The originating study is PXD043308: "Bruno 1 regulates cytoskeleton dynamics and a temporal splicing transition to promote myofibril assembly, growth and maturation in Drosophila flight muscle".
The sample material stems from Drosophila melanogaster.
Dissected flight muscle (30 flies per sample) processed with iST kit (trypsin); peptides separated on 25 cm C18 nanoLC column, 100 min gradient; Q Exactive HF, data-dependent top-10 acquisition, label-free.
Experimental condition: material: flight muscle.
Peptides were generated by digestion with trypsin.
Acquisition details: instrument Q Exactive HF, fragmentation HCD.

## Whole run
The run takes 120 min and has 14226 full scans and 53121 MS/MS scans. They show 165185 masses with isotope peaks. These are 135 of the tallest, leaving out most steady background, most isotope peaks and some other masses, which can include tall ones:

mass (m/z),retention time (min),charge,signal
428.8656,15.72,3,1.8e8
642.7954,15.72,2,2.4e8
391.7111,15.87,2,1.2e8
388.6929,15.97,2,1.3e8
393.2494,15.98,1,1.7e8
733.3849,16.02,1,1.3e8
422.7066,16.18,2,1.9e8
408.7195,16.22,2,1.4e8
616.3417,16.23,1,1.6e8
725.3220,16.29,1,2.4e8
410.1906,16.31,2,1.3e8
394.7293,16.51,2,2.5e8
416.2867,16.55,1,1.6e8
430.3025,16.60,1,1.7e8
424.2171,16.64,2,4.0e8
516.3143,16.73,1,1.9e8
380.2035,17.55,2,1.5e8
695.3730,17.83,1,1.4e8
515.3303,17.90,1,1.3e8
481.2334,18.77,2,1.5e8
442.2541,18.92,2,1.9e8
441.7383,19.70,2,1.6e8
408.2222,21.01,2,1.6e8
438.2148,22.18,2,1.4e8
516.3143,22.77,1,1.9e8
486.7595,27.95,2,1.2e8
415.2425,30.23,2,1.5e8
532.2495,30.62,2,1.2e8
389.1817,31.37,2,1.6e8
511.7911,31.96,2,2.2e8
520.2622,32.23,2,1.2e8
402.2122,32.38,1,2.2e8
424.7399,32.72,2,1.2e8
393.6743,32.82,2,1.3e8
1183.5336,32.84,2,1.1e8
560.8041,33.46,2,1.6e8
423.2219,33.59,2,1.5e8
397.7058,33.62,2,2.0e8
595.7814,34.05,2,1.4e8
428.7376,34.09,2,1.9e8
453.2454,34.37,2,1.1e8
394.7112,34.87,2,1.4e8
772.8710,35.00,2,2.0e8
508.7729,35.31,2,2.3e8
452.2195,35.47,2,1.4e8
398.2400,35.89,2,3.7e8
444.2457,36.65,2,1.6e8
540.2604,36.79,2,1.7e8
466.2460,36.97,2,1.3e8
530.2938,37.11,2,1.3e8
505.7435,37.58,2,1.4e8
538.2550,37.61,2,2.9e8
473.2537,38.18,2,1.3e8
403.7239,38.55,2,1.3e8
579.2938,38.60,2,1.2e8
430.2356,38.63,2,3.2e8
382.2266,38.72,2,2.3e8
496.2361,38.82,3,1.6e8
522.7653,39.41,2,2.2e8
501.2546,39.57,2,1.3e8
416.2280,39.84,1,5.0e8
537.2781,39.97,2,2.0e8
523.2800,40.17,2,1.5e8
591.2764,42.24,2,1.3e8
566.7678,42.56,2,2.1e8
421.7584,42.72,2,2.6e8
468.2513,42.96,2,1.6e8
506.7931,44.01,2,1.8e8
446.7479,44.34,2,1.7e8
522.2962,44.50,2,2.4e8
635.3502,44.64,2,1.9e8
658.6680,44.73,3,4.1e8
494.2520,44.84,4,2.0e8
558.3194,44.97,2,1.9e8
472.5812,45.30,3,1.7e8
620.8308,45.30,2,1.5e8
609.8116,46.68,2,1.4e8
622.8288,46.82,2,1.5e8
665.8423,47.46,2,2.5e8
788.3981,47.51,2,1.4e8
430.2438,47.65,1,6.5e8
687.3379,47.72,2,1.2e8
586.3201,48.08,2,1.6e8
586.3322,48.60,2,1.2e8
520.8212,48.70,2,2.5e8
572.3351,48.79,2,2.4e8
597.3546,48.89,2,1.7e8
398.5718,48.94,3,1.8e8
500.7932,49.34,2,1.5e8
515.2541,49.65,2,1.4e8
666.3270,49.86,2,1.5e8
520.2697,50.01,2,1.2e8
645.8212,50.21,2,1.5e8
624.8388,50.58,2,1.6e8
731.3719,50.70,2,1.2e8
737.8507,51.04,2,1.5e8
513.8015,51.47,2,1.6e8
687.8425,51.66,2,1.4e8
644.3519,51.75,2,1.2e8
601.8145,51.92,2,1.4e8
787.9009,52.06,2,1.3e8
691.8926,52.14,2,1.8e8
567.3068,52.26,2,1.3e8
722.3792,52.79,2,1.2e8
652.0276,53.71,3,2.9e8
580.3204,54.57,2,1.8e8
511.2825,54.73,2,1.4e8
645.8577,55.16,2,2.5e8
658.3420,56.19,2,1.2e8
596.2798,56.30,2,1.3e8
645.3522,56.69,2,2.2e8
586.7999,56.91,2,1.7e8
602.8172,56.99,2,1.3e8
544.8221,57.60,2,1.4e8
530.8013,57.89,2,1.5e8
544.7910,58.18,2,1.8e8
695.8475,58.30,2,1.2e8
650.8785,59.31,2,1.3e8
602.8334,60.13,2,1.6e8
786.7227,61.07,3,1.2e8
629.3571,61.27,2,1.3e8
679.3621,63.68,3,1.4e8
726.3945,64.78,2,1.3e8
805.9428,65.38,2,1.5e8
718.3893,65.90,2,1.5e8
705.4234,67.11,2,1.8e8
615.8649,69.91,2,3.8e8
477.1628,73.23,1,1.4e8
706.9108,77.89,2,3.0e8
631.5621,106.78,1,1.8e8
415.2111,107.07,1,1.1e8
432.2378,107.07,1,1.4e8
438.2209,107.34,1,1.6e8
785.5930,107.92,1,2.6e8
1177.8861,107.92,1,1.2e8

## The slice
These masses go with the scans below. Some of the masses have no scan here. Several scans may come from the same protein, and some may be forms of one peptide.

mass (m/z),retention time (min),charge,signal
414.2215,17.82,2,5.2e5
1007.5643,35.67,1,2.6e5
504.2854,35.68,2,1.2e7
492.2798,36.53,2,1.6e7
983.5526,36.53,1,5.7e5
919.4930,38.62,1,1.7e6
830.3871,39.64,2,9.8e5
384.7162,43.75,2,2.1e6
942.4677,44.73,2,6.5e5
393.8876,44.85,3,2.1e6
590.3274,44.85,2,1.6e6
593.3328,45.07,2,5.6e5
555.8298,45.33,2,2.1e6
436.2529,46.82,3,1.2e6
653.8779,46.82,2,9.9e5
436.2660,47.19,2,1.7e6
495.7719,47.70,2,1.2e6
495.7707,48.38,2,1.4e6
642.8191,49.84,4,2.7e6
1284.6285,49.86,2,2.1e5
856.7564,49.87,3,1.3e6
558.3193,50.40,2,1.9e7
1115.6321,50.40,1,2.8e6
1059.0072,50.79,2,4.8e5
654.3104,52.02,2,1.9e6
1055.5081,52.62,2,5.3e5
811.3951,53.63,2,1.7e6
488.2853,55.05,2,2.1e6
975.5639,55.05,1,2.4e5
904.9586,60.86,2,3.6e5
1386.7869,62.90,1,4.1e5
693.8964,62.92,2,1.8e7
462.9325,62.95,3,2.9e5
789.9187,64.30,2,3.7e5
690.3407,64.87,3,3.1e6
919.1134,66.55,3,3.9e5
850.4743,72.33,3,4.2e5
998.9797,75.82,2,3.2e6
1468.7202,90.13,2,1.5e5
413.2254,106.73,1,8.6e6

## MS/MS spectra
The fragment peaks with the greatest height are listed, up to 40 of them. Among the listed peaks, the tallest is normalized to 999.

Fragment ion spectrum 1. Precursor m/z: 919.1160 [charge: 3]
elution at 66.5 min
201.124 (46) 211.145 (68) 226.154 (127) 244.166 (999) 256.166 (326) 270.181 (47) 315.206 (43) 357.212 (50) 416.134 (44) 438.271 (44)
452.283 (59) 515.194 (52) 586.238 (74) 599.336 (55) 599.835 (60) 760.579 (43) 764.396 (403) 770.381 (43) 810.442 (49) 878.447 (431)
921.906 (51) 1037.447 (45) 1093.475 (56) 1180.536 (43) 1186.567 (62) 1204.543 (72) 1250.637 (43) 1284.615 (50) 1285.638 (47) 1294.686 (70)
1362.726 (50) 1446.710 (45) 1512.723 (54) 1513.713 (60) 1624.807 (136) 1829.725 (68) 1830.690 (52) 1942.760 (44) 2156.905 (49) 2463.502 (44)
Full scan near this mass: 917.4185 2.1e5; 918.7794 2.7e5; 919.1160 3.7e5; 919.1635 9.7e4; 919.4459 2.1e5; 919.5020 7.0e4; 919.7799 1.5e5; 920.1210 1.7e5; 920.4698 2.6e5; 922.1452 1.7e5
Marked peaks:
m/z 244.166: y2
m/z 1204.543: y10
m/z 921.906: y16^2+
m/z 1093.475: y19^2+
m/z 256.166: b3
m/z 226.154: y2-H2O
m/z 438.271: b5-H2O
Likeliest peptide: GVVVTILDDGLESDHPDIQDNYDPK selected as M+1
Confidence: 0.60
Other possibilities: other, 0.40
Source protein: Furin-like protease 1, isoforms 1/1-X/2 (Fur1, P26016), if the peptide is right

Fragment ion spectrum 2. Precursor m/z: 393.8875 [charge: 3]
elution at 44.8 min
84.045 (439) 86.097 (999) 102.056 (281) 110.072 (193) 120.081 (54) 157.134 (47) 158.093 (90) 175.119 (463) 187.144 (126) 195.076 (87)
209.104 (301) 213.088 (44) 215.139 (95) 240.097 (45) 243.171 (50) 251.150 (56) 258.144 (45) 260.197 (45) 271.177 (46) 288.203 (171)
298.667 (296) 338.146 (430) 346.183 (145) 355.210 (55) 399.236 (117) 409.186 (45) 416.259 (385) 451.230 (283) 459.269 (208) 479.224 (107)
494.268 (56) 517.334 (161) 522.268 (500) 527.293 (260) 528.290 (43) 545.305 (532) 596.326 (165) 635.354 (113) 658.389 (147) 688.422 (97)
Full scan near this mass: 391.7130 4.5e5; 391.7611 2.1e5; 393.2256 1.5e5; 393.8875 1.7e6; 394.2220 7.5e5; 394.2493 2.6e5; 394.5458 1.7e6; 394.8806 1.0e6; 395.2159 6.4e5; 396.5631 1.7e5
Marked peaks:
m/z 175.119: y1
m/z 288.203: y2
m/z 416.259: y3
m/z 545.305: y4
m/z 658.389: y5
m/z 209.104: b2
m/z 338.146: b3
m/z 451.230: b4
m/z 522.268: b5
m/z 635.354: b6
m/z 158.093: y1-NH3
m/z 271.177: y2-NH3
m/z 399.236: y3-NH3
m/z 527.293: y4-H2O
m/z 494.268: b9-H2O^2+
m/z 84.045: imm. E-H2O
m/z 86.097: imm. L/I
m/z 102.056: imm. E
m/z 110.072: imm. H
Likeliest peptide: AHEIALEQLR
Confidence: 0.99
Source protein: LP06106p (Dmel\CG1850, A1Z6W6)

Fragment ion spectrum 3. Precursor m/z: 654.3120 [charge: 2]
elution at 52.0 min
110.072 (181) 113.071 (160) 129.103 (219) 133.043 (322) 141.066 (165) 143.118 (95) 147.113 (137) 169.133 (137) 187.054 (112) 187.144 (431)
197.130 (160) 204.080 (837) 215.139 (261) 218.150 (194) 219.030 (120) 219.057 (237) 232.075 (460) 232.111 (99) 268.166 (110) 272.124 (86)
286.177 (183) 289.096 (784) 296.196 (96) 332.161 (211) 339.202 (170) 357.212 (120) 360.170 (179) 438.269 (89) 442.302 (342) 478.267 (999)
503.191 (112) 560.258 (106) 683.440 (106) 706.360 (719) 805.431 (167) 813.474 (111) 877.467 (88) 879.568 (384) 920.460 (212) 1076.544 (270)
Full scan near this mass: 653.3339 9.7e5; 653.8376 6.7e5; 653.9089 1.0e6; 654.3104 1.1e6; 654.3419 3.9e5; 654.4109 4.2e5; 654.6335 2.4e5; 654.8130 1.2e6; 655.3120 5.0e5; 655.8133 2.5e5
Marked peaks:
m/z 147.113: y1
m/z 218.150: y2
m/z 478.267: y4
m/z 706.360: y6
m/z 805.431: y7
m/z 920.460: y8
m/z 1076.544: y10
m/z 232.075: b2
m/z 289.096: b3
m/z 503.191: b5
m/z 129.103: y1-H2O
m/z 133.043: a1
m/z 204.080: a2
m/z 169.133: internal VP-CO
m/z 197.130: internal VP
m/z 272.124: internal GVD
m/z 332.161: internal PYA
m/z 560.258: internal PMPYA
Likeliest peptide: C(+57.02)AGVDVPMPYAK
Confidence: 0.99
Source protein: Pyruvate dehydrogenase E1 component subunit beta, mitochondrial (Pdhb, Q7K5K3)
Probably mixed in: TLAAAPVVAAPVVK/2 at m/z 653.91, with b2 215.139, b3 286.177, b4 357.212, y4 442.302, y9 879.568

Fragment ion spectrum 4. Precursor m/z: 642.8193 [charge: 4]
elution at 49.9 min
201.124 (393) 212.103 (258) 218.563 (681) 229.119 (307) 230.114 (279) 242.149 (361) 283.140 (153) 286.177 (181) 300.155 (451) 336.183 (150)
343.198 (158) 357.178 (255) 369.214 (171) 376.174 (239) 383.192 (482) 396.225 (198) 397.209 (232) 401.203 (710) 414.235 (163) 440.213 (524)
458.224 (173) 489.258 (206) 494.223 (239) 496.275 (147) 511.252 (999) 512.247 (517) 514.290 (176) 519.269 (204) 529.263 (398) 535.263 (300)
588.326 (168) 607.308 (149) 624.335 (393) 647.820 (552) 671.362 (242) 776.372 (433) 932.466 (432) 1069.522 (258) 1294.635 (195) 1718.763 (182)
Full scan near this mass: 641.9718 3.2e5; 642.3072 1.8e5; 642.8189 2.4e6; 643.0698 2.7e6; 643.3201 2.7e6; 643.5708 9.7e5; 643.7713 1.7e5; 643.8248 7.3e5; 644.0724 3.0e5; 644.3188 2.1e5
Marked peaks:
m/z 519.269: y4
m/z 776.372: y7
m/z 932.466: y9
m/z 1069.522: y10
m/z 535.263: y10^2+
m/z 357.178: y10^3+
m/z 1294.635: y12
m/z 647.820: y12^2+
m/z 376.174: b3
m/z 489.258: b4
m/z 588.326: b5
m/z 458.224: y9-NH3^2+
m/z 671.362: b6-H2O
m/z 336.183: b6-H2O^2+
Likeliest peptide: THHLVTVENGWPQHGVGAEIC(+57.02)AR
Confidence: 0.90
Source protein: Pyruvate dehydrogenase E1 component subunit beta, mitochondrial (Pdhb, Q7K5K3)

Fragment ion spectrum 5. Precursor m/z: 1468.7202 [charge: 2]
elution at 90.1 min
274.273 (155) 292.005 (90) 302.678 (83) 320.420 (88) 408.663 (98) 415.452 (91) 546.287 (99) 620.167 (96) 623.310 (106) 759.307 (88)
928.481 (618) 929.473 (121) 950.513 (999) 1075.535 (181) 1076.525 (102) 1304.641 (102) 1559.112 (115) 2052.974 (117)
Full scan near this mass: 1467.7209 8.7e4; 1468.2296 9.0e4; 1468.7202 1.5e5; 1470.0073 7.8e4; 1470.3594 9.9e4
Marked peaks:
m/z 546.287: y5
m/z 928.481: y9
m/z 1075.535: y10
m/z 1304.641: y13
m/z 2052.974: y19
m/z 623.310: b6
Likeliest peptide: DPDPVVFLEN(+0.98)ELVYGTAFPVADNVADK selected as M+1
Confidence: 0.60
Other possibilities: other, 0.40
Source protein: Pyruvate dehydrogenase E1 component subunit beta, mitochondrial (Pdhb, Q7K5K3), if the peptide is right

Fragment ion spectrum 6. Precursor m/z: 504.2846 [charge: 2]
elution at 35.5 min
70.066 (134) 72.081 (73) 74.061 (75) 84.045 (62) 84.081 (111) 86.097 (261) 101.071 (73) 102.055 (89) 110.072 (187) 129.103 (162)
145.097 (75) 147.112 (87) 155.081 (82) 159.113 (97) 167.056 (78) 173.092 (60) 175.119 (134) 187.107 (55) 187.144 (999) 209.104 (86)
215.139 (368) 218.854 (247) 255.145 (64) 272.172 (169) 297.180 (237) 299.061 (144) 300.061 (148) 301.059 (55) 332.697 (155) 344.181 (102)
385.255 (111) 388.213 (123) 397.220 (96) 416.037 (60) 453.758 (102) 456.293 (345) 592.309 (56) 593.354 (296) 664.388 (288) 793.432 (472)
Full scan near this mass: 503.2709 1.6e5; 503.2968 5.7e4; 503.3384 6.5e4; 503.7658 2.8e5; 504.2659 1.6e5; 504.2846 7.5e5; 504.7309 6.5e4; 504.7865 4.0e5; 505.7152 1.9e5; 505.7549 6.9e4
Marked peaks:
m/z 175.119: y1
m/z 272.172: y2
m/z 385.255: y3
m/z 456.293: y4
m/z 593.354: y5
m/z 297.180: y5^2+
m/z 664.388: y6
m/z 332.697: y6^2+
m/z 793.432: y7
m/z 397.220: y7^2+
m/z 453.758: y8^2+
m/z 215.139: b2
m/z 344.181: b3
m/z 255.145: y2-NH3
m/z 388.213: y7-H2O^2+
m/z 74.061: a1
m/z 187.144: a2
m/z 209.104: internal AH
m/z 70.066: imm. P
m/z 84.045: imm. E-H2O
m/z 86.097: imm. L/I
m/z 102.055: imm. E
m/z 110.072: imm. H
Likeliest peptide: TLEAHALPR
Confidence: 0.99
Source protein: Pyruvate dehydrogenase E1 component subunit beta, mitochondrial (Pdhb, Q7K5K3)

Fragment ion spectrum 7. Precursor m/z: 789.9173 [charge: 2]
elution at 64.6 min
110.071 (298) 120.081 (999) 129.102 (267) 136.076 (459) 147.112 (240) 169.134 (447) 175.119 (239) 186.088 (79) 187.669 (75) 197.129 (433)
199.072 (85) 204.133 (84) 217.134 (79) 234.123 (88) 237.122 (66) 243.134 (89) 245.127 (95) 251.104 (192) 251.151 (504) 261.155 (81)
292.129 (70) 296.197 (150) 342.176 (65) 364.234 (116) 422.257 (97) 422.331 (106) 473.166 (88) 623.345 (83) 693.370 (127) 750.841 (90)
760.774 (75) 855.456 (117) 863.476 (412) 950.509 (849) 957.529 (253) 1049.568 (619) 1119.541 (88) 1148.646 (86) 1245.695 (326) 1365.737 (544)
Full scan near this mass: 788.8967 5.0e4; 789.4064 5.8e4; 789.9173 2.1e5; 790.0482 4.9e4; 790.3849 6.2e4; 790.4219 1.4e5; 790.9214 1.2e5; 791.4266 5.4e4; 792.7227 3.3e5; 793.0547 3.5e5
Marked peaks:
m/z 175.119: y1
m/z 693.370: y6
m/z 863.476: y8
m/z 950.509: y9
m/z 1049.568: y10
m/z 1148.646: y11
m/z 1245.695: y12
m/z 623.345: y12^2+
m/z 169.134: internal PV-CO
m/z 186.088: internal QG
m/z 197.129: internal PV
m/z 217.134: internal FP-CO
m/z 245.127: internal FP
m/z 296.197: internal PVV
m/z 120.081: imm. F
m/z 136.076: imm. Y
Likeliest peptide: GEFPVVSGLAQGYVR
Confidence: 0.99
Source protein: LP06106p (Dmel\CG1850, A1Z6W6)

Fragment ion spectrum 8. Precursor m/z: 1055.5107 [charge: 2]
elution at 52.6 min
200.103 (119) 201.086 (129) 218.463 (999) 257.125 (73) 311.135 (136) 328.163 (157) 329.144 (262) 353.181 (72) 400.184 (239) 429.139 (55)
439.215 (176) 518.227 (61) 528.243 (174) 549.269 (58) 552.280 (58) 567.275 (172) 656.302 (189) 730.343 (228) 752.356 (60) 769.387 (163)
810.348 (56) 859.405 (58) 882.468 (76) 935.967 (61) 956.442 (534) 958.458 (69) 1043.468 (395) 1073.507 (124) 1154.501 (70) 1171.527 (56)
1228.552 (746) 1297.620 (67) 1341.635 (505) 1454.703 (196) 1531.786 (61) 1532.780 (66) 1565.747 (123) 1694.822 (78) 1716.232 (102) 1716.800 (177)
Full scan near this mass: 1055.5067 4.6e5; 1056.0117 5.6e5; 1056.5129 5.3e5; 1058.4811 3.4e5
Marked peaks:
m/z 439.215: y3
m/z 567.275: y4
m/z 730.343: y5
m/z 956.442: y7
m/z 1043.468: y8
m/z 1171.527: y9
m/z 1228.552: y10
m/z 1341.635: y11
m/z 1454.703: y12
m/z 201.086: b2
m/z 329.144: b3
m/z 400.184: b4
m/z 528.243: b5
m/z 656.302: b6
m/z 769.387: b7
m/z 882.468: b8
m/z 549.269: y4-H2O
m/z 1154.501: y9-NH3
m/z 1565.747: y13-NH3
m/z 311.135: b3-H2O
m/z 752.356: b7-NH3
m/z 200.103: internal QA
m/z 257.125: internal QQ
m/z 328.163: internal QAQ
m/z 518.227: internal PEYQ
Likeliest peptide: AEQAQQLLGQSPEYQYEK
Confidence: 0.99
Source protein: LP06106p (Dmel\CG1850, A1Z6W6)

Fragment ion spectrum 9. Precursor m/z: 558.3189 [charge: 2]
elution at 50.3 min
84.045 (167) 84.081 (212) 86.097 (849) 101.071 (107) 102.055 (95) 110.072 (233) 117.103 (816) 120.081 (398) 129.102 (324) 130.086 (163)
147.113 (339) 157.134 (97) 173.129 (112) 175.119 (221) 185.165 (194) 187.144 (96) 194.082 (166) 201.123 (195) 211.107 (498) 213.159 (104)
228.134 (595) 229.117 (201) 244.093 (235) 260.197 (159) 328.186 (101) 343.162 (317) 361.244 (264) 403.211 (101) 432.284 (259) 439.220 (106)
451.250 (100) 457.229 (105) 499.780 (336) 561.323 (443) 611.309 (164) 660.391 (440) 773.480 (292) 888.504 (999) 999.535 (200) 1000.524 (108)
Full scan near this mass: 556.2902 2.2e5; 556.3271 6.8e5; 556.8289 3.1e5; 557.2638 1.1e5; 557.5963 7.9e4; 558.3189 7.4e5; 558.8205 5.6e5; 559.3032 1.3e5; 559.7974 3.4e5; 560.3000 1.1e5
Marked peaks:
m/z 147.113: y1
m/z 260.197: y2
m/z 361.244: y3
m/z 432.284: y4
m/z 561.323: y5
m/z 660.391: y6
m/z 773.480: y7
m/z 888.504: y8
m/z 228.134: b2
m/z 343.162: b3
m/z 129.102: y1-H2O
m/z 130.086: y1-NH3
m/z 999.535: y9-NH3
m/z 499.780: y9-H2O^2+
m/z 211.107: b2-NH3
m/z 439.220: b4-NH3
m/z 185.165: internal LV-CO
m/z 201.123: internal DL-CO
m/z 213.159: internal LV
m/z 229.117: internal DL
m/z 244.093: internal QD
m/z 328.186: internal DLV
m/z 457.229: internal DLVE
m/z 84.045: imm. E-H2O
m/z 84.081: imm. K-NH3
m/z 86.097: imm. L/I
m/z 101.071: imm. Q
m/z 102.055: imm. E
Likeliest peptide: VQDLVEATLK
Confidence: 0.99
Source protein: Pyruvate dehydrogenase E1 component subunit beta, mitochondrial (Pdhb, Q7K5K3)

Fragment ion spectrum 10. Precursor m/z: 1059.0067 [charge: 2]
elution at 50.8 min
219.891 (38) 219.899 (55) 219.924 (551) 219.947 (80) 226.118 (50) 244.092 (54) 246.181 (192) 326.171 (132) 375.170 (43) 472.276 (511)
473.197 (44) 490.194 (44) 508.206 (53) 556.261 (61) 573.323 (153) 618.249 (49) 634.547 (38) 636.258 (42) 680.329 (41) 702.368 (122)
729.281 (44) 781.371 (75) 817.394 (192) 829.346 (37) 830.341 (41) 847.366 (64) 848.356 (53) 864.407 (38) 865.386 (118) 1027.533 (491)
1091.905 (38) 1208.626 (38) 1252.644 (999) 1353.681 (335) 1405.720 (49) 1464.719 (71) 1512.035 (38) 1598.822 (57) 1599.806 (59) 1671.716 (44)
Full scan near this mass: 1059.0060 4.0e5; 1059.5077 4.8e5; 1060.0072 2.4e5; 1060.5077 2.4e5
Marked peaks:
m/z 246.181: y2
m/z 472.276: y4
m/z 573.323: y5
m/z 702.368: y6
m/z 817.394: y7
m/z 1027.533: y9
m/z 1252.644: y11
m/z 1353.681: y12
m/z 508.206: b5
m/z 636.258: b6
m/z 1464.719: y13-NH3
m/z 375.170: b4-H2O
m/z 490.194: b5-H2O
m/z 618.249: b6-H2O
m/z 847.366: b8-H2O
m/z 226.118: internal PQ
m/z 244.092: internal DQ
m/z 326.171: internal PID
m/z 473.197: internal TDQQ
m/z 556.261: internal PIDET
m/z 680.329: internal PQPIDE
Likeliest peptide: GSFTDQQTPQPIDETPEVK
Confidence: 0.99
Source protein: LP06106p (Dmel\CG1850, A1Z6W6)

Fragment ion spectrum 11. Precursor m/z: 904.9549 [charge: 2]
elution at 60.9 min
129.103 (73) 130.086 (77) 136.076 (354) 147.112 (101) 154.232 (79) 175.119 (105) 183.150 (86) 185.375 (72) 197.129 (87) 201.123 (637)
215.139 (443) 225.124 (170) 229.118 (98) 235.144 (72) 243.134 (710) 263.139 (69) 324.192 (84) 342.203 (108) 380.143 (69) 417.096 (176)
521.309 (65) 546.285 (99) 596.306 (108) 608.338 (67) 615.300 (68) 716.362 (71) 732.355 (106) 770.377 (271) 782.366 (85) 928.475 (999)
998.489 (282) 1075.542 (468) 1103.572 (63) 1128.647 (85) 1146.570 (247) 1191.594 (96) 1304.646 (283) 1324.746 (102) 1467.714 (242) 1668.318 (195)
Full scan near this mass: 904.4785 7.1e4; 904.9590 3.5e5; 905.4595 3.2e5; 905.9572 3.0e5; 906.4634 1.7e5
Marked peaks:
m/z 147.112: y1
m/z 546.285: y5
m/z 732.355: y7
m/z 928.475: y9
m/z 1075.542: y10
m/z 1146.570: y11
m/z 1304.646: y13
m/z 1467.714: y14
m/z 243.134: b2
m/z 342.203: b3
m/z 129.103: y1-H2O
m/z 130.086: y1-NH3
m/z 225.124: b2-H2O
m/z 324.192: b3-H2O
m/z 716.362: b7-H2O
m/z 215.139: a2
m/z 197.129: internal PV
m/z 235.144: internal VY-CO
m/z 263.139: internal VY
m/z 596.306: internal PVADNV
m/z 136.076: imm. Y
Likeliest peptide: ELVYGTAFPVADNVADK
Confidence: 0.99
Source protein: Pyruvate dehydrogenase E1 component subunit beta, mitochondrial (Pdhb, Q7K5K3)

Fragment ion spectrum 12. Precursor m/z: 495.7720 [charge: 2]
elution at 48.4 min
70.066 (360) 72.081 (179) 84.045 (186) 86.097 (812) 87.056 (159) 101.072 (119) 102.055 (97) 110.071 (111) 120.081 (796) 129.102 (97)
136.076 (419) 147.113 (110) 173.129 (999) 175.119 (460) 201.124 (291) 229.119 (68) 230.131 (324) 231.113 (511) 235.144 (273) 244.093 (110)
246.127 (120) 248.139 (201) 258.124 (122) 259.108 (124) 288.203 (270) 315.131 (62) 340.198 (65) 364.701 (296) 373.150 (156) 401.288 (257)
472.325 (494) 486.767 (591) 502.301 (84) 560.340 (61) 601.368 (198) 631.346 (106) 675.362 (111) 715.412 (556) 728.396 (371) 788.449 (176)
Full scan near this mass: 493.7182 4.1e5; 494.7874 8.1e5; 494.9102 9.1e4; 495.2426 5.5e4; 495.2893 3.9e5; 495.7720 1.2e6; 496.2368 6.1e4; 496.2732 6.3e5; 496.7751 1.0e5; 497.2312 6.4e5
Marked peaks:
m/z 175.119: y1
m/z 288.203: y2
m/z 401.288: y3
m/z 472.325: y4
m/z 601.368: y5
m/z 715.412: y6
m/z 258.124: b2-H2O
m/z 259.108: b2-NH3
m/z 373.150: b3-NH3
m/z 101.072: a1
m/z 248.139: a2
m/z 486.767: precursor-H2O^2+
m/z 244.093: internal NE
m/z 315.131: internal NEA
m/z 84.045: imm. E-H2O
m/z 86.097: imm. L/I
m/z 87.056: imm. N
m/z 102.055: imm. E
m/z 120.081: imm. F
Likeliest peptide: QFNEALLR
Confidence: 0.50
Other possibilities: QFNEAILR, 0.50
Source protein: LP06106p (Dmel\CG1850, A1Z6W6)

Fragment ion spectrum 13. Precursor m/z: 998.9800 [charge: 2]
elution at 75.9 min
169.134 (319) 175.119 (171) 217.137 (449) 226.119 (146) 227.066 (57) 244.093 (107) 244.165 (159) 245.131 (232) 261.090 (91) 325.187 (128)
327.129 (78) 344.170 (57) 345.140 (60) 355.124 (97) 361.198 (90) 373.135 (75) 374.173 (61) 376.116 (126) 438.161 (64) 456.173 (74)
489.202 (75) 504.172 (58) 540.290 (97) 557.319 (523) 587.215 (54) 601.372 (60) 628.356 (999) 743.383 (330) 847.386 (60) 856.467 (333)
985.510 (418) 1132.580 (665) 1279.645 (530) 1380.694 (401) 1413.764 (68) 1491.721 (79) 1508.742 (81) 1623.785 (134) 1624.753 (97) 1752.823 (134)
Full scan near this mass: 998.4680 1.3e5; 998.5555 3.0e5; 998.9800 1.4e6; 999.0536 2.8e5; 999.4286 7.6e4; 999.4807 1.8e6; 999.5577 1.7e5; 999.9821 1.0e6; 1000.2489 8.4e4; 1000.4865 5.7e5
Marked peaks:
m/z 175.119: y1
m/z 361.198: y2
m/z 557.319: y4
m/z 628.356: y5
m/z 743.383: y6
m/z 856.467: y7
m/z 985.510: y8
m/z 1132.580: y9
m/z 1279.645: y10
m/z 1380.694: y11
m/z 1508.742: y12
m/z 1623.785: y13
m/z 1752.823: y14
m/z 245.131: b2
m/z 374.173: b3
m/z 489.202: b4
m/z 344.170: y2-NH3
m/z 540.290: y4-NH3
m/z 1491.721: y12-NH3
m/z 217.137: a2
m/z 244.093: internal DQ
m/z 261.090: internal ME
m/z 327.129: internal DQT-H2O
m/z 345.140: internal DQT
m/z 355.124: internal EDQ-H2O
m/z 373.135: internal EDQ
m/z 376.116: internal MED
m/z 504.172: internal MEDQ
Likeliest peptide: IMEDQTFFELDAPVWR
Confidence: 0.99
Source protein: Pyruvate dehydrogenase E1 component subunit beta, mitochondrial (Pdhb, Q7K5K3)

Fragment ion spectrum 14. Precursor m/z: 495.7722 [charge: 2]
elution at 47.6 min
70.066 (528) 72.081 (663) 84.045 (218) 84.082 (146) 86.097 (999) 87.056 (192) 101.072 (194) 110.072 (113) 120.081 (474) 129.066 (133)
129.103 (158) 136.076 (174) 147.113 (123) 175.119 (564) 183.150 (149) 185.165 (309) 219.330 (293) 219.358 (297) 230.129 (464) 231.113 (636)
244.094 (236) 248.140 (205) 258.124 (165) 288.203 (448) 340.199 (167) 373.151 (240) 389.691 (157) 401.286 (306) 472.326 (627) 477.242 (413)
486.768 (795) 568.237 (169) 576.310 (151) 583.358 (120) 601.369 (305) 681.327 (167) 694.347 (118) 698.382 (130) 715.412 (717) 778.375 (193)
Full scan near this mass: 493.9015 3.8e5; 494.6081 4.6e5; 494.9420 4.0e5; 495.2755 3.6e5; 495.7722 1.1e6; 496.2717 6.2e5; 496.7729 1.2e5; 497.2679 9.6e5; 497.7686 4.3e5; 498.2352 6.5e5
Marked peaks:
m/z 175.119: y1
m/z 288.203: y2
m/z 401.286: y3
m/z 472.326: y4
m/z 601.369: y5
m/z 715.412: y6
m/z 583.358: y5-H2O
m/z 698.382: y6-NH3
m/z 258.124: b2-H2O
m/z 373.151: b3-NH3
m/z 101.072: a1
m/z 248.140: a2
m/z 486.768: precursor-H2O^2+
m/z 244.094: internal NE
m/z 84.045: imm. E-H2O
m/z 86.097: imm. L/I
m/z 87.056: imm. N
m/z 120.081: imm. F
Likeliest peptide: QFNEALLR
Confidence: 0.50
Other possibilities: QFNEAILR, 0.50
Source protein: LP06106p (Dmel\CG1850, A1Z6W6)

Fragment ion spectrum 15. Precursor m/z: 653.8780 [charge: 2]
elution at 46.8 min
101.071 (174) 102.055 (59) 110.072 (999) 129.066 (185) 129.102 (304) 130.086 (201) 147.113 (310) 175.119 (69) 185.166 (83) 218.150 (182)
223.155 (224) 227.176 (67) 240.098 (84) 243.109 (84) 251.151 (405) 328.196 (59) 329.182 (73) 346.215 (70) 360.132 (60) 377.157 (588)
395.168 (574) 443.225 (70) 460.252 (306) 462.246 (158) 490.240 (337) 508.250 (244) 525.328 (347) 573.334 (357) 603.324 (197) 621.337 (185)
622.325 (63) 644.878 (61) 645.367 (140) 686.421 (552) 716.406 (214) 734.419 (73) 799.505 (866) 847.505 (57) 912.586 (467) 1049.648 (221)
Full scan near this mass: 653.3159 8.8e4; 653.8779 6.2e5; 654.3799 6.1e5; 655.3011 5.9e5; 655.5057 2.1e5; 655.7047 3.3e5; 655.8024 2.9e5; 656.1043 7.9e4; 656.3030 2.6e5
Marked peaks:
m/z 147.113: y1
m/z 218.150: y2
m/z 460.252: y4
m/z 573.334: y5
m/z 686.421: y6
m/z 799.505: y7
m/z 912.586: y8
m/z 1049.648: y9
m/z 525.328: y9^2+
m/z 395.168: b3
m/z 508.250: b4
m/z 621.337: b5
m/z 734.419: b6
m/z 847.505: b7
m/z 129.102: y1-H2O
m/z 130.086: y1-NH3
m/z 328.196: y3-H2O
m/z 329.182: y3-NH3
m/z 443.225: y4-NH3
m/z 240.098: b2-H2O
m/z 377.157: b3-H2O
m/z 490.240: b4-H2O
m/z 603.324: b5-H2O
m/z 716.406: b6-H2O
m/z 102.055: a1
m/z 644.878: precursor-H2O^2+
m/z 645.367: precursor-NH3^2+
m/z 223.155: internal HL-CO
m/z 227.176: internal LL
m/z 243.109: internal NQ
m/z 251.151: internal HL
m/z 101.071: imm. Q
m/z 110.072: imm. H
Likeliest peptide: EQHLLLLNQAK
Confidence: 0.99
Source protein: LP06106p (Dmel\CG1850, A1Z6W6)

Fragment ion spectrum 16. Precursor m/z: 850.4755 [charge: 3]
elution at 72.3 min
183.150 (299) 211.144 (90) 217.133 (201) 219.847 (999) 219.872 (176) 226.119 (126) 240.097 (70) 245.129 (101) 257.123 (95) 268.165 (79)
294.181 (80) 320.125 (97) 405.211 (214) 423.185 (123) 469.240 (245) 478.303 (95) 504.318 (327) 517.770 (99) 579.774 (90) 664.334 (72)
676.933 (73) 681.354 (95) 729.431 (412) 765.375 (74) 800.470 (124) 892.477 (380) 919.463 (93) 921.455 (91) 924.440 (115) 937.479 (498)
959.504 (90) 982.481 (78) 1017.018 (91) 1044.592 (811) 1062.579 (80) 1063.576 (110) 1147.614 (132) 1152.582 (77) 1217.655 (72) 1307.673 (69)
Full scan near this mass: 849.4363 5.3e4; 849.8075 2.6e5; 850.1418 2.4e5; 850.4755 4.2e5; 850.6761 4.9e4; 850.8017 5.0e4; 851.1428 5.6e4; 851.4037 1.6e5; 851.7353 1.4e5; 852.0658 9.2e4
Marked peaks:
m/z 294.181: y2
m/z 504.318: y4
m/z 729.431: y6
m/z 800.470: y7
m/z 1044.592: y9
m/z 226.119: b2
m/z 681.354: b6
m/z 937.479: b8
m/z 1147.614: b10
m/z 423.185: b4-NH3
m/z 664.334: b6-NH3
m/z 919.463: b8-H2O
Likeliest peptide: QPVDIQQQPLIATAPFAPQPIFK selected as M+2
Confidence: 0.90
Source protein: LP06106p (Dmel\CG1850, A1Z6W6)

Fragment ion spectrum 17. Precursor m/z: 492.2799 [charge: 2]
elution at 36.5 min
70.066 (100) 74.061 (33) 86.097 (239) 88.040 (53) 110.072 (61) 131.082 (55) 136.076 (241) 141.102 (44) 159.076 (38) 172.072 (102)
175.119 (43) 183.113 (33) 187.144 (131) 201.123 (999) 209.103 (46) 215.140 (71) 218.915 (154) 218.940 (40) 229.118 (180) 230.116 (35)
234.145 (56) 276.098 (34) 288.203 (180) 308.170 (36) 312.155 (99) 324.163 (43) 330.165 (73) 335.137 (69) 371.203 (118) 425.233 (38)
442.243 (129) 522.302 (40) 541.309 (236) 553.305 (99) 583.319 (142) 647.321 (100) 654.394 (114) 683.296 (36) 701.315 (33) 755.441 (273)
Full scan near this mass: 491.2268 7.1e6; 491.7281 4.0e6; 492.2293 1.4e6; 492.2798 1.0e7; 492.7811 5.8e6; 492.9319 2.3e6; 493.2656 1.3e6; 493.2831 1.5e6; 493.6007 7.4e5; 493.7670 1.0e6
Marked peaks:
m/z 234.145: y2
m/z 371.203: y3
m/z 442.243: y4
m/z 541.309: y5
m/z 654.394: y6
m/z 755.441: y7
m/z 229.118: b2
m/z 330.165: b3
m/z 312.155: b3-H2O
m/z 88.040: a1
m/z 201.123: a2
m/z 187.144: internal IT-CO
m/z 209.103: internal AH
m/z 215.140: internal IT
m/z 308.170: internal VAH
m/z 74.061: imm. T
m/z 86.097: imm. L/I
m/z 110.072: imm. H
Likeliest peptide: DITLVAHSK
Confidence: 0.99
Source protein: Pyruvate dehydrogenase E1 component subunit beta, mitochondrial (Pdhb, Q7K5K3)

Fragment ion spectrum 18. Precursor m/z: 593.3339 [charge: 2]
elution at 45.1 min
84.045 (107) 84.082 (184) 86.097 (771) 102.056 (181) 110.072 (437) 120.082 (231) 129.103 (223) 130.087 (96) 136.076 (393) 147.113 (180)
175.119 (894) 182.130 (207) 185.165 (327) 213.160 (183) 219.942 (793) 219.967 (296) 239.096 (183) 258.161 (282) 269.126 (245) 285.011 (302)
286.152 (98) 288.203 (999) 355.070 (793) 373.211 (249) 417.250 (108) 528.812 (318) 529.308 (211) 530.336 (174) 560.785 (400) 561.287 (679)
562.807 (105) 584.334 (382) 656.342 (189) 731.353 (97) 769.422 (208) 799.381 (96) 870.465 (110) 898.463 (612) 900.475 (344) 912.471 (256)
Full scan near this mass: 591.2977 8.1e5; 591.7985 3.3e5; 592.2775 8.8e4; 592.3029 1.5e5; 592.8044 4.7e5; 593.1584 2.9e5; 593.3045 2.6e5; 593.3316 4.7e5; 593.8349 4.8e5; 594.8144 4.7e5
Marked peaks:
m/z 175.119: y1
m/z 288.203: y2
m/z 417.250: y3
m/z 530.336: y4
m/z 528.812: y8^2+
m/z 286.152: b2
m/z 656.342: b5
m/z 769.422: b6
m/z 898.463: b7
m/z 269.126: b2-NH3
m/z 102.056: a1
m/z 258.161: a2
m/z 870.465: a7
m/z 584.334: precursor-H2O^2+
m/z 84.045: imm. E-H2O
m/z 86.097: imm. L/I
Likeliest peptide: ERLQELELR
Confidence: 0.99
Source protein: LP06106p (Dmel\CG1850, A1Z6W6)

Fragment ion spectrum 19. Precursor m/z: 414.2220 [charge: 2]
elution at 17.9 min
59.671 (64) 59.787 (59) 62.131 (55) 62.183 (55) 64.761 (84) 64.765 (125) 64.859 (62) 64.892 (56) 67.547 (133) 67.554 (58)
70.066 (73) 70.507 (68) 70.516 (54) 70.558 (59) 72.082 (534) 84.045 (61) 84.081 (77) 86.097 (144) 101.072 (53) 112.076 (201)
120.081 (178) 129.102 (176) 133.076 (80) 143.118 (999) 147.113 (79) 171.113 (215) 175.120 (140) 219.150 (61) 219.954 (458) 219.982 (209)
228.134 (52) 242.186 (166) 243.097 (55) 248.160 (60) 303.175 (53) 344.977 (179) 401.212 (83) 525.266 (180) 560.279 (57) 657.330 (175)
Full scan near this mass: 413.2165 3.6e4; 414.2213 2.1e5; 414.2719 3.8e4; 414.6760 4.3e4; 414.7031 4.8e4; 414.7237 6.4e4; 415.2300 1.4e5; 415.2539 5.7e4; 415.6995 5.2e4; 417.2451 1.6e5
Marked peaks:
m/z 175.120: y1
m/z 303.175: y2
m/z 560.279: y4
m/z 657.330: y5
m/z 171.113: b2
m/z 525.266: b5
m/z 143.118: a2
m/z 70.066: imm. P
m/z 72.082: imm. V
m/z 84.045: imm. E-H2O
m/z 101.072: imm. Q
Likeliest peptide: AVPEQQR
Confidence: 0.65
Other possibilities: other, 0.35
Source protein: Furin-like protease 1, isoforms 1/1-X/2 (Fur1, P26016), if the peptide is right

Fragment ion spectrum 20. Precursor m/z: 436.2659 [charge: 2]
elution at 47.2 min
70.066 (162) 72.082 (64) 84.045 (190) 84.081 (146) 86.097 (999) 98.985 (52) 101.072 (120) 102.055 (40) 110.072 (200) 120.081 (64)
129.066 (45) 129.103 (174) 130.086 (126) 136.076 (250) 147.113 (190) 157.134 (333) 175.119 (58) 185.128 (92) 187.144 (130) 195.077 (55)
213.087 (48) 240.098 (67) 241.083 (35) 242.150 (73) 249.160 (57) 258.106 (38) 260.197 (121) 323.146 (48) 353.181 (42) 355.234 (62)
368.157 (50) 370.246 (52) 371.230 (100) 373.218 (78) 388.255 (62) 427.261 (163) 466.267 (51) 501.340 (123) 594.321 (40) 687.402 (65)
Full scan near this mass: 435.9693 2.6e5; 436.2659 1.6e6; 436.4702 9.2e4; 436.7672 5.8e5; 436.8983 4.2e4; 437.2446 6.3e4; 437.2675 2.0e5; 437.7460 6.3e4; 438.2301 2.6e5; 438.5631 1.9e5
Marked peaks:
m/z 147.113: y1
m/z 260.197: y2
m/z 388.255: y3
m/z 501.340: y4
m/z 258.106: b2
m/z 129.103: y1-H2O
m/z 130.086: y1-NH3
m/z 370.246: y3-H2O
m/z 371.230: y3-NH3
m/z 240.098: b2-H2O
m/z 241.083: b2-NH3
m/z 353.181: b3-H2O
m/z 466.267: b4-H2O
m/z 594.321: b5-H2O
m/z 101.072: a1
m/z 427.261: precursor-H2O^2+
m/z 242.150: internal LQ
m/z 355.234: internal LLQ
m/z 84.045: imm. E-H2O
m/z 84.081: imm. K-NH3
m/z 86.097: imm. L/I
m/z 102.055: imm. E
Likeliest peptide: QELLQLK
Confidence: 0.99
Source protein: LP06106p (Dmel\CG1850, A1Z6W6)

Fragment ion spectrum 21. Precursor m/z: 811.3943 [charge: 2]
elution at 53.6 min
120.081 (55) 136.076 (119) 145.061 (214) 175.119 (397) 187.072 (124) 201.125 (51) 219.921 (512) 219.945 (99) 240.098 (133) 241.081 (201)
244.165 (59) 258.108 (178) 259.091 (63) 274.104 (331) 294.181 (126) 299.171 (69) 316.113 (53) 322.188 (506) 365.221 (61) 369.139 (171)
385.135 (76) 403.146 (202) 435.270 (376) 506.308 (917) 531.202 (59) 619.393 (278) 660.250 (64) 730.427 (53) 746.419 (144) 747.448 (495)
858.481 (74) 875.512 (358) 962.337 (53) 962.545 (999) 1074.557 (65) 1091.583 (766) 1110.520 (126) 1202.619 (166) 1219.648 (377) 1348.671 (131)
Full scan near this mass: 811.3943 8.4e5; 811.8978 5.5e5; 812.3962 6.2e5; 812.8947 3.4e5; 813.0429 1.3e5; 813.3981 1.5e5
Marked peaks:
m/z 175.119: y1
m/z 322.188: y2
m/z 435.270: y3
m/z 506.308: y4
m/z 619.393: y5
m/z 747.448: y6
m/z 875.512: y7
m/z 962.545: y8
m/z 1091.583: y9
m/z 1219.648: y10
m/z 1348.671: y11
m/z 145.061: b2
m/z 274.104: b3
m/z 403.146: b4
m/z 531.202: b5
m/z 660.250: b6
m/z 730.427: y6-NH3
m/z 858.481: y7-NH3
m/z 1074.557: y9-NH3
m/z 1202.619: y10-NH3
m/z 385.135: b4-H2O
m/z 187.072: internal GE
m/z 240.098: internal EQ-H2O
m/z 241.081: internal EE-H2O
m/z 258.108: internal EQ
m/z 259.091: internal EE
m/z 316.113: internal GEE
m/z 120.081: imm. F
Likeliest peptide: SGEEQESQQIALFR
Confidence: 0.99
Source protein: LP06106p (Dmel\CG1850, A1Z6W6)

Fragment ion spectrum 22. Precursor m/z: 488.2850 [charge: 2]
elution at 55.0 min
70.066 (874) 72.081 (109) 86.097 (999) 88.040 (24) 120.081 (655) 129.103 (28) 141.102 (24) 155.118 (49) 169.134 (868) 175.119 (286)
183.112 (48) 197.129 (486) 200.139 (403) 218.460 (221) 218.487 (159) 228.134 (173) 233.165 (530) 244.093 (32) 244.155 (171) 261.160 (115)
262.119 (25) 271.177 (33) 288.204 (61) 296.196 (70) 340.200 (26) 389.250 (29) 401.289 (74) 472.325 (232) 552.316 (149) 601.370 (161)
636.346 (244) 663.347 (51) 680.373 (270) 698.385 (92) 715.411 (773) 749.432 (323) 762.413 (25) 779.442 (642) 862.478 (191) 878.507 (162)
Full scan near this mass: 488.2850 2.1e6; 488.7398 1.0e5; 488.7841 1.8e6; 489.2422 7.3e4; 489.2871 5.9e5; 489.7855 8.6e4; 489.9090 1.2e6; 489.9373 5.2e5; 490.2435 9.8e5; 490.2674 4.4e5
Marked peaks:
m/z 175.119: y1
m/z 288.204: y2
m/z 401.289: y3
m/z 472.325: y4
m/z 601.370: y5
m/z 715.411: y6
m/z 862.478: y7
m/z 261.160: b2
m/z 271.177: y2-NH3
m/z 698.385: y6-NH3
m/z 233.165: a2
m/z 244.093: internal NE
m/z 262.119: internal FN
m/z 86.097: imm. L/I
m/z 120.081: imm. F
Likeliest peptide: LFNEALLR
Confidence: 0.99
Source protein: LP06106p (Dmel\CG1850, A1Z6W6)

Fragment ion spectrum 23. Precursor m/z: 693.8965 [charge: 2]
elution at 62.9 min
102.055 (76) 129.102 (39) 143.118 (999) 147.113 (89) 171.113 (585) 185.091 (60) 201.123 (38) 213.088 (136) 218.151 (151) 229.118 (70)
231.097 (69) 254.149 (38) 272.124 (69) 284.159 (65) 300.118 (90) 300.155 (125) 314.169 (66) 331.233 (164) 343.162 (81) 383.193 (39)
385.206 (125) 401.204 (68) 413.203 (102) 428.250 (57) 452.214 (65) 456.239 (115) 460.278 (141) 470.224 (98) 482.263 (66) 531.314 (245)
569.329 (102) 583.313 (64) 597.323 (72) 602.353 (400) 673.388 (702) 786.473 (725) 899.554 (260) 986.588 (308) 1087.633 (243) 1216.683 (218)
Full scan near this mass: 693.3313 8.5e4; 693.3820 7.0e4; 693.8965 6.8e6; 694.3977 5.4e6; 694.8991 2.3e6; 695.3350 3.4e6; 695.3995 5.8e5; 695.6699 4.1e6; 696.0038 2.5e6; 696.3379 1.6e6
Marked peaks:
m/z 147.113: y1
m/z 218.151: y2
m/z 331.233: y3
m/z 460.278: y4
m/z 531.314: y5
m/z 602.353: y6
m/z 673.388: y7
m/z 786.473: y8
m/z 899.554: y9
m/z 986.588: y10
m/z 1087.633: y11
m/z 1216.683: y12
m/z 171.113: b2
m/z 300.155: b3
m/z 401.204: b4
m/z 129.102: y1-H2O
m/z 201.123: y2-NH3
m/z 383.193: b4-H2O
m/z 470.224: b5-H2O
m/z 583.313: b6-H2O
m/z 143.118: a2
m/z 213.088: internal ET-H2O
m/z 229.118: internal VE
m/z 231.097: internal ET
m/z 272.124: internal AAE
m/z 314.169: internal AEL
m/z 343.162: internal AAAE
m/z 385.206: internal AAEL
m/z 102.055: imm. E
Likeliest peptide: AVETSLLAAAELAK
Confidence: 0.99
Source protein: Pyruvate dehydrogenase E1 component subunit beta, mitochondrial (Pdhb, Q7K5K3)

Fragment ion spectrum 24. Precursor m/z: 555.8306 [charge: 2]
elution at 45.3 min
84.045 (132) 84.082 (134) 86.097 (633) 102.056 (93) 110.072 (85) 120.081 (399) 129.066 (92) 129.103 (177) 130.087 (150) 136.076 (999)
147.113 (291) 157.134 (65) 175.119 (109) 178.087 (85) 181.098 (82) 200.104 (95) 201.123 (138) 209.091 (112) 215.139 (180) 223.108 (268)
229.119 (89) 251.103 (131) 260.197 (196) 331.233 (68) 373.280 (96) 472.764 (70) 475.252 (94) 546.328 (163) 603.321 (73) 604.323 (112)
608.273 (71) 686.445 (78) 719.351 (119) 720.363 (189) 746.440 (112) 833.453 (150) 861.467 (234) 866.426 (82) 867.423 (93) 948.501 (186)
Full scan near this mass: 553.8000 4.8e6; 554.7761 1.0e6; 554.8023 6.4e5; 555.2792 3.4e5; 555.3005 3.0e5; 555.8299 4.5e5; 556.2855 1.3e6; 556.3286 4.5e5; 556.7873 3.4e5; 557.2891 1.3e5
Marked peaks:
m/z 147.113: y1
m/z 260.197: y2
m/z 373.280: y3
m/z 686.445: y6
m/z 129.103: y1-H2O
m/z 130.087: y1-NH3
m/z 209.091: b2-NH3
m/z 608.273: b6-NH3
m/z 720.363: b7-H2O
m/z 833.453: b8-H2O
m/z 84.045: imm. E-H2O
m/z 84.082: imm. K-NH3
m/z 86.097: imm. L/I
m/z 102.056: imm. E
Likeliest peptide: QPAQEAIILK
Confidence: 0.90
Source protein: LP06106p (Dmel\CG1850, A1Z6W6)
Probably mixed in: YSDSISQALK/2 at m/z 556.29, with b2 251.103, y3 331.233, y5 546.328, y7 746.440, y8 861.467, y9 948.501

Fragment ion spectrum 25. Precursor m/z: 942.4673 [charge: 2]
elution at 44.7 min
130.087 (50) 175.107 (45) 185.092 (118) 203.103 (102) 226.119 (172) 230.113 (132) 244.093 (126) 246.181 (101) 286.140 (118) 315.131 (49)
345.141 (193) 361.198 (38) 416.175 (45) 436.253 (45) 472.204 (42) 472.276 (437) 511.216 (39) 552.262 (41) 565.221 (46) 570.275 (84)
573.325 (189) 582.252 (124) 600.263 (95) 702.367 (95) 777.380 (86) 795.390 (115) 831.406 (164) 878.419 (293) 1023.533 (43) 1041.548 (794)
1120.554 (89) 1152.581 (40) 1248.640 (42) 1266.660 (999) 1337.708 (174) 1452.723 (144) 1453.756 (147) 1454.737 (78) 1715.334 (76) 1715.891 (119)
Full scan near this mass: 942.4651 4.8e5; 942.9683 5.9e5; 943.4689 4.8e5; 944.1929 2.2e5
Marked peaks:
m/z 246.181: y2
m/z 472.276: y4
m/z 573.325: y5
m/z 702.367: y6
m/z 831.406: y7
m/z 1041.548: y9
m/z 1266.660: y11
m/z 1337.708: y12
m/z 1452.723: y13
m/z 203.103: b2
m/z 130.087: y1-NH3
m/z 1023.533: y9-H2O
m/z 1152.581: y10-NH3
m/z 1248.640: y11-H2O
m/z 185.092: b2-H2O
m/z 286.140: b3-H2O
m/z 600.263: b6-H2O
m/z 175.107: a2
m/z 226.119: internal PQ
m/z 230.113: internal TQ
m/z 244.093: internal QD
m/z 315.131: internal QDA
m/z 345.141: internal TQD
m/z 416.175: internal TQDA
m/z 436.253: internal PQPI
m/z 570.275: internal PIEET
Likeliest peptide: TTTQDAPQPIEETPEVK
Confidence: 0.99
Source protein: LP06106p (Dmel\CG1850, A1Z6W6)

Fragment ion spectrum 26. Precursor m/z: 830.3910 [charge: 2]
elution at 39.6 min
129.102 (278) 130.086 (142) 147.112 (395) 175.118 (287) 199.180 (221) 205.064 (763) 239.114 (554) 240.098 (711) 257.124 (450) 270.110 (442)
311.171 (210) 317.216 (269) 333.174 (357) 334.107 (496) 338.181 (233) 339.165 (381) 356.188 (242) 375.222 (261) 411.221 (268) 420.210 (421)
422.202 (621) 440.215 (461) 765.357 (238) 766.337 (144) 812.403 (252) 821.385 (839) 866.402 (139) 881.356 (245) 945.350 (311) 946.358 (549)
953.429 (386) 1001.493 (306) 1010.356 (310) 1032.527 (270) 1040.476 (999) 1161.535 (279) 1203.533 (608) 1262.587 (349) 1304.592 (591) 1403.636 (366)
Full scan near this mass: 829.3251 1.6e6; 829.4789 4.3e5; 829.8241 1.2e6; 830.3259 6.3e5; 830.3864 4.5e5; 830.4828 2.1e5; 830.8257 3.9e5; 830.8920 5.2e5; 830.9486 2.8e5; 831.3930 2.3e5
Marked peaks:
m/z 147.112: y1
m/z 375.222: y3
m/z 765.357: y7
m/z 866.402: y8
m/z 953.429: y9
m/z 1040.476: y10
m/z 1203.533: y11
m/z 1304.592: y12
m/z 1403.636: y13
m/z 257.124: b2
m/z 356.188: b3
m/z 129.102: y1-H2O
m/z 130.086: y1-NH3
m/z 239.114: b2-H2O
m/z 240.098: b2-NH3
m/z 338.181: b3-H2O
m/z 339.165: b3-NH3
m/z 440.215: b4-NH3
m/z 821.385: precursor-H2O^2+
Likeliest peptide: QQVTYSSTSSSELDK
Confidence: 0.99
Source protein: LP06106p (Dmel\CG1850, A1Z6W6)

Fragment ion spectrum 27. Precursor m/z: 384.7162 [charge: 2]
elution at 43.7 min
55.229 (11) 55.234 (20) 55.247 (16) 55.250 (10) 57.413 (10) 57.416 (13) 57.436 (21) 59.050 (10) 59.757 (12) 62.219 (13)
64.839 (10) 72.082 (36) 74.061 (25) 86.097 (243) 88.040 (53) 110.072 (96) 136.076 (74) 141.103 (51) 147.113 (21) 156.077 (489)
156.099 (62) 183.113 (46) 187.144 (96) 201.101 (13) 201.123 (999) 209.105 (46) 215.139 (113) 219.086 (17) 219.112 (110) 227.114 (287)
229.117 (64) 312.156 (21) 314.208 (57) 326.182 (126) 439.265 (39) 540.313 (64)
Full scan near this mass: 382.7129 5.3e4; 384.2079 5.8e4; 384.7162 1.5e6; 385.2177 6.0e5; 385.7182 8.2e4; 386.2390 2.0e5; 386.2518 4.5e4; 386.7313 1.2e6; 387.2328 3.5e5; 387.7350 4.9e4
Relative to scan 17, this peptide measures about 215.13 Da lighter. The peaks in common include scan 17's b2. Moved by the same mass: scan 17's y3 to 156.077 (y1 here), y4 to 227.114 (y2 here), y5 to 326.182 (y3 here), y6 to 439.265 (y4 here), y7 to 540.313 (y5 here).
Marked peaks:
m/z 156.077: y1
m/z 227.114: y2
m/z 326.182: y3
m/z 439.265: y4
m/z 540.313: y5
m/z 229.117: b2
m/z 209.105: y2-H2O
m/z 312.156: b3-H2O
m/z 88.040: a1
m/z 201.123: a2
m/z 187.144: internal IT-CO
m/z 215.139: internal IT
m/z 314.208: internal TLV
m/z 72.082: imm. V
m/z 74.061: imm. T
m/z 86.097: imm. L/I
m/z 110.072: imm. H
Likeliest peptide: DITLVAH
Confidence: 0.99
Source protein: Pyruvate dehydrogenase E1 component subunit beta, mitochondrial (Pdhb, Q7K5K3)

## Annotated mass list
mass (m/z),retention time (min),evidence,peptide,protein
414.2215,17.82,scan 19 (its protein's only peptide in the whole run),AVPEQQR (uncertain),"Fur1, if the peptide is right (rests on one peptide)"
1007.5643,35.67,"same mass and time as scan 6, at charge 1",TLEAHALPR,Pdhb
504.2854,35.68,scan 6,TLEAHALPR,Pdhb
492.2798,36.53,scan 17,DITLVAHSK,Pdhb
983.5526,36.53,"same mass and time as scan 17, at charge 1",DITLVAHSK,Pdhb
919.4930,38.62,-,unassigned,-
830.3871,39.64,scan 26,QQVTYSSTSSSELDK,LP06106p (A1Z6W6)
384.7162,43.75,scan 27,DITLVAH,Pdhb
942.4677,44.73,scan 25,TTTQDAPQPIEETPEVK,LP06106p (A1Z6W6)
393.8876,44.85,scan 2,AHEIALEQLR,LP06106p (A1Z6W6)
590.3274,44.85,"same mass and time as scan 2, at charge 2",AHEIALEQLR,LP06106p (A1Z6W6)
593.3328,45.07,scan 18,ERLQELELR,LP06106p (A1Z6W6)
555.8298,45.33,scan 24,QPAQEAIILK,LP06106p (A1Z6W6)
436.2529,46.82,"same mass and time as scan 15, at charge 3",EQHLLLLNQAK,LP06106p (A1Z6W6)
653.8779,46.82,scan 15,EQHLLLLNQAK,LP06106p (A1Z6W6)
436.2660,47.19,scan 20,QELLQLK,LP06106p (A1Z6W6)
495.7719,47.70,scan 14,QFNEALLR (I or L uncertain),LP06106p (A1Z6W6)
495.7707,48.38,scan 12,QFNEALLR (I or L uncertain),LP06106p (A1Z6W6)
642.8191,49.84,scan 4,THHLVTVENGWPQHGVGAEIC(+57.02)AR,Pdhb
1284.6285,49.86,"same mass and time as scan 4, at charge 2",THHLVTVENGWPQHGVGAEIC(+57.02)AR,Pdhb
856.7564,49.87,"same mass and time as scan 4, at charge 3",THHLVTVENGWPQHGVGAEIC(+57.02)AR,Pdhb
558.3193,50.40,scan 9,VQDLVEATLK,Pdhb
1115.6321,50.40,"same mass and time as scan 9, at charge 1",VQDLVEATLK,Pdhb
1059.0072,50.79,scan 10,GSFTDQQTPQPIDETPEVK,LP06106p (A1Z6W6)
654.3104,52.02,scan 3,C(+57.02)AGVDVPMPYAK,Pdhb
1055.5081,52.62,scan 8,AEQAQQLLGQSPEYQYEK,LP06106p (A1Z6W6)
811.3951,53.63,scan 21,SGEEQESQQIALFR,LP06106p (A1Z6W6)
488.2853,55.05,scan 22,LFNEALLR,LP06106p (A1Z6W6)
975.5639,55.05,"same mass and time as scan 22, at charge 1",LFNEALLR,LP06106p (A1Z6W6)
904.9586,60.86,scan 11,ELVYGTAFPVADNVADK,Pdhb
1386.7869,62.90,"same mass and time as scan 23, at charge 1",AVETSLLAAAELAK,Pdhb
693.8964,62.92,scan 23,AVETSLLAAAELAK,Pdhb
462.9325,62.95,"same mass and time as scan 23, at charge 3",AVETSLLAAAELAK,Pdhb
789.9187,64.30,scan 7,GEFPVVSGLAQGYVR,LP06106p (A1Z6W6)
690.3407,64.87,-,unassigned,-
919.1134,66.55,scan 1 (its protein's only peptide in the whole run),GVVVTILDDGLESDHPDIQDNYDPK selected as M+1 (uncertain),"Fur1, if the peptide is right (rests on one peptide)"
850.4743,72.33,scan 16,QPVDIQQQPLIATAPFAPQPIFK selected as M+2,LP06106p (A1Z6W6)
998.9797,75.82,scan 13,IMEDQTFFELDAPVWR,Pdhb
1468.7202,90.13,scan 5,DPDPVVFLEN(+0.98)ELVYGTAFPVADNVADK selected as M+1 (uncertain),"Pdhb, if the peptide is right"
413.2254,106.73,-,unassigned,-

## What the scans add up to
- Scans 2, 7, 8, 10, 12, 14, 15, 16, 18, 20, 21, 22, 24, 25 and 26: 14 peptides of LP06106p (Dmel\CG1850, A1Z6W6). These scans cover residues 36-50, 83-96, 171-188, 214-230, 239-256, 295-313, 322-329, 387-409, 430-440, 464-472, 517-523, 636-650 and 658-667 of its 681 residues.
- Scans 3, 4, 6, 9, 11, 13, 17, 23 and 27: 9 peptides of Pyruvate dehydrogenase E1 component subunit beta, mitochondrial (Pdhb, Q7K5K3). These scans cover residues 199-215, 232-254 and 282-351 of its 365 residues. Scan 5 may belong here too.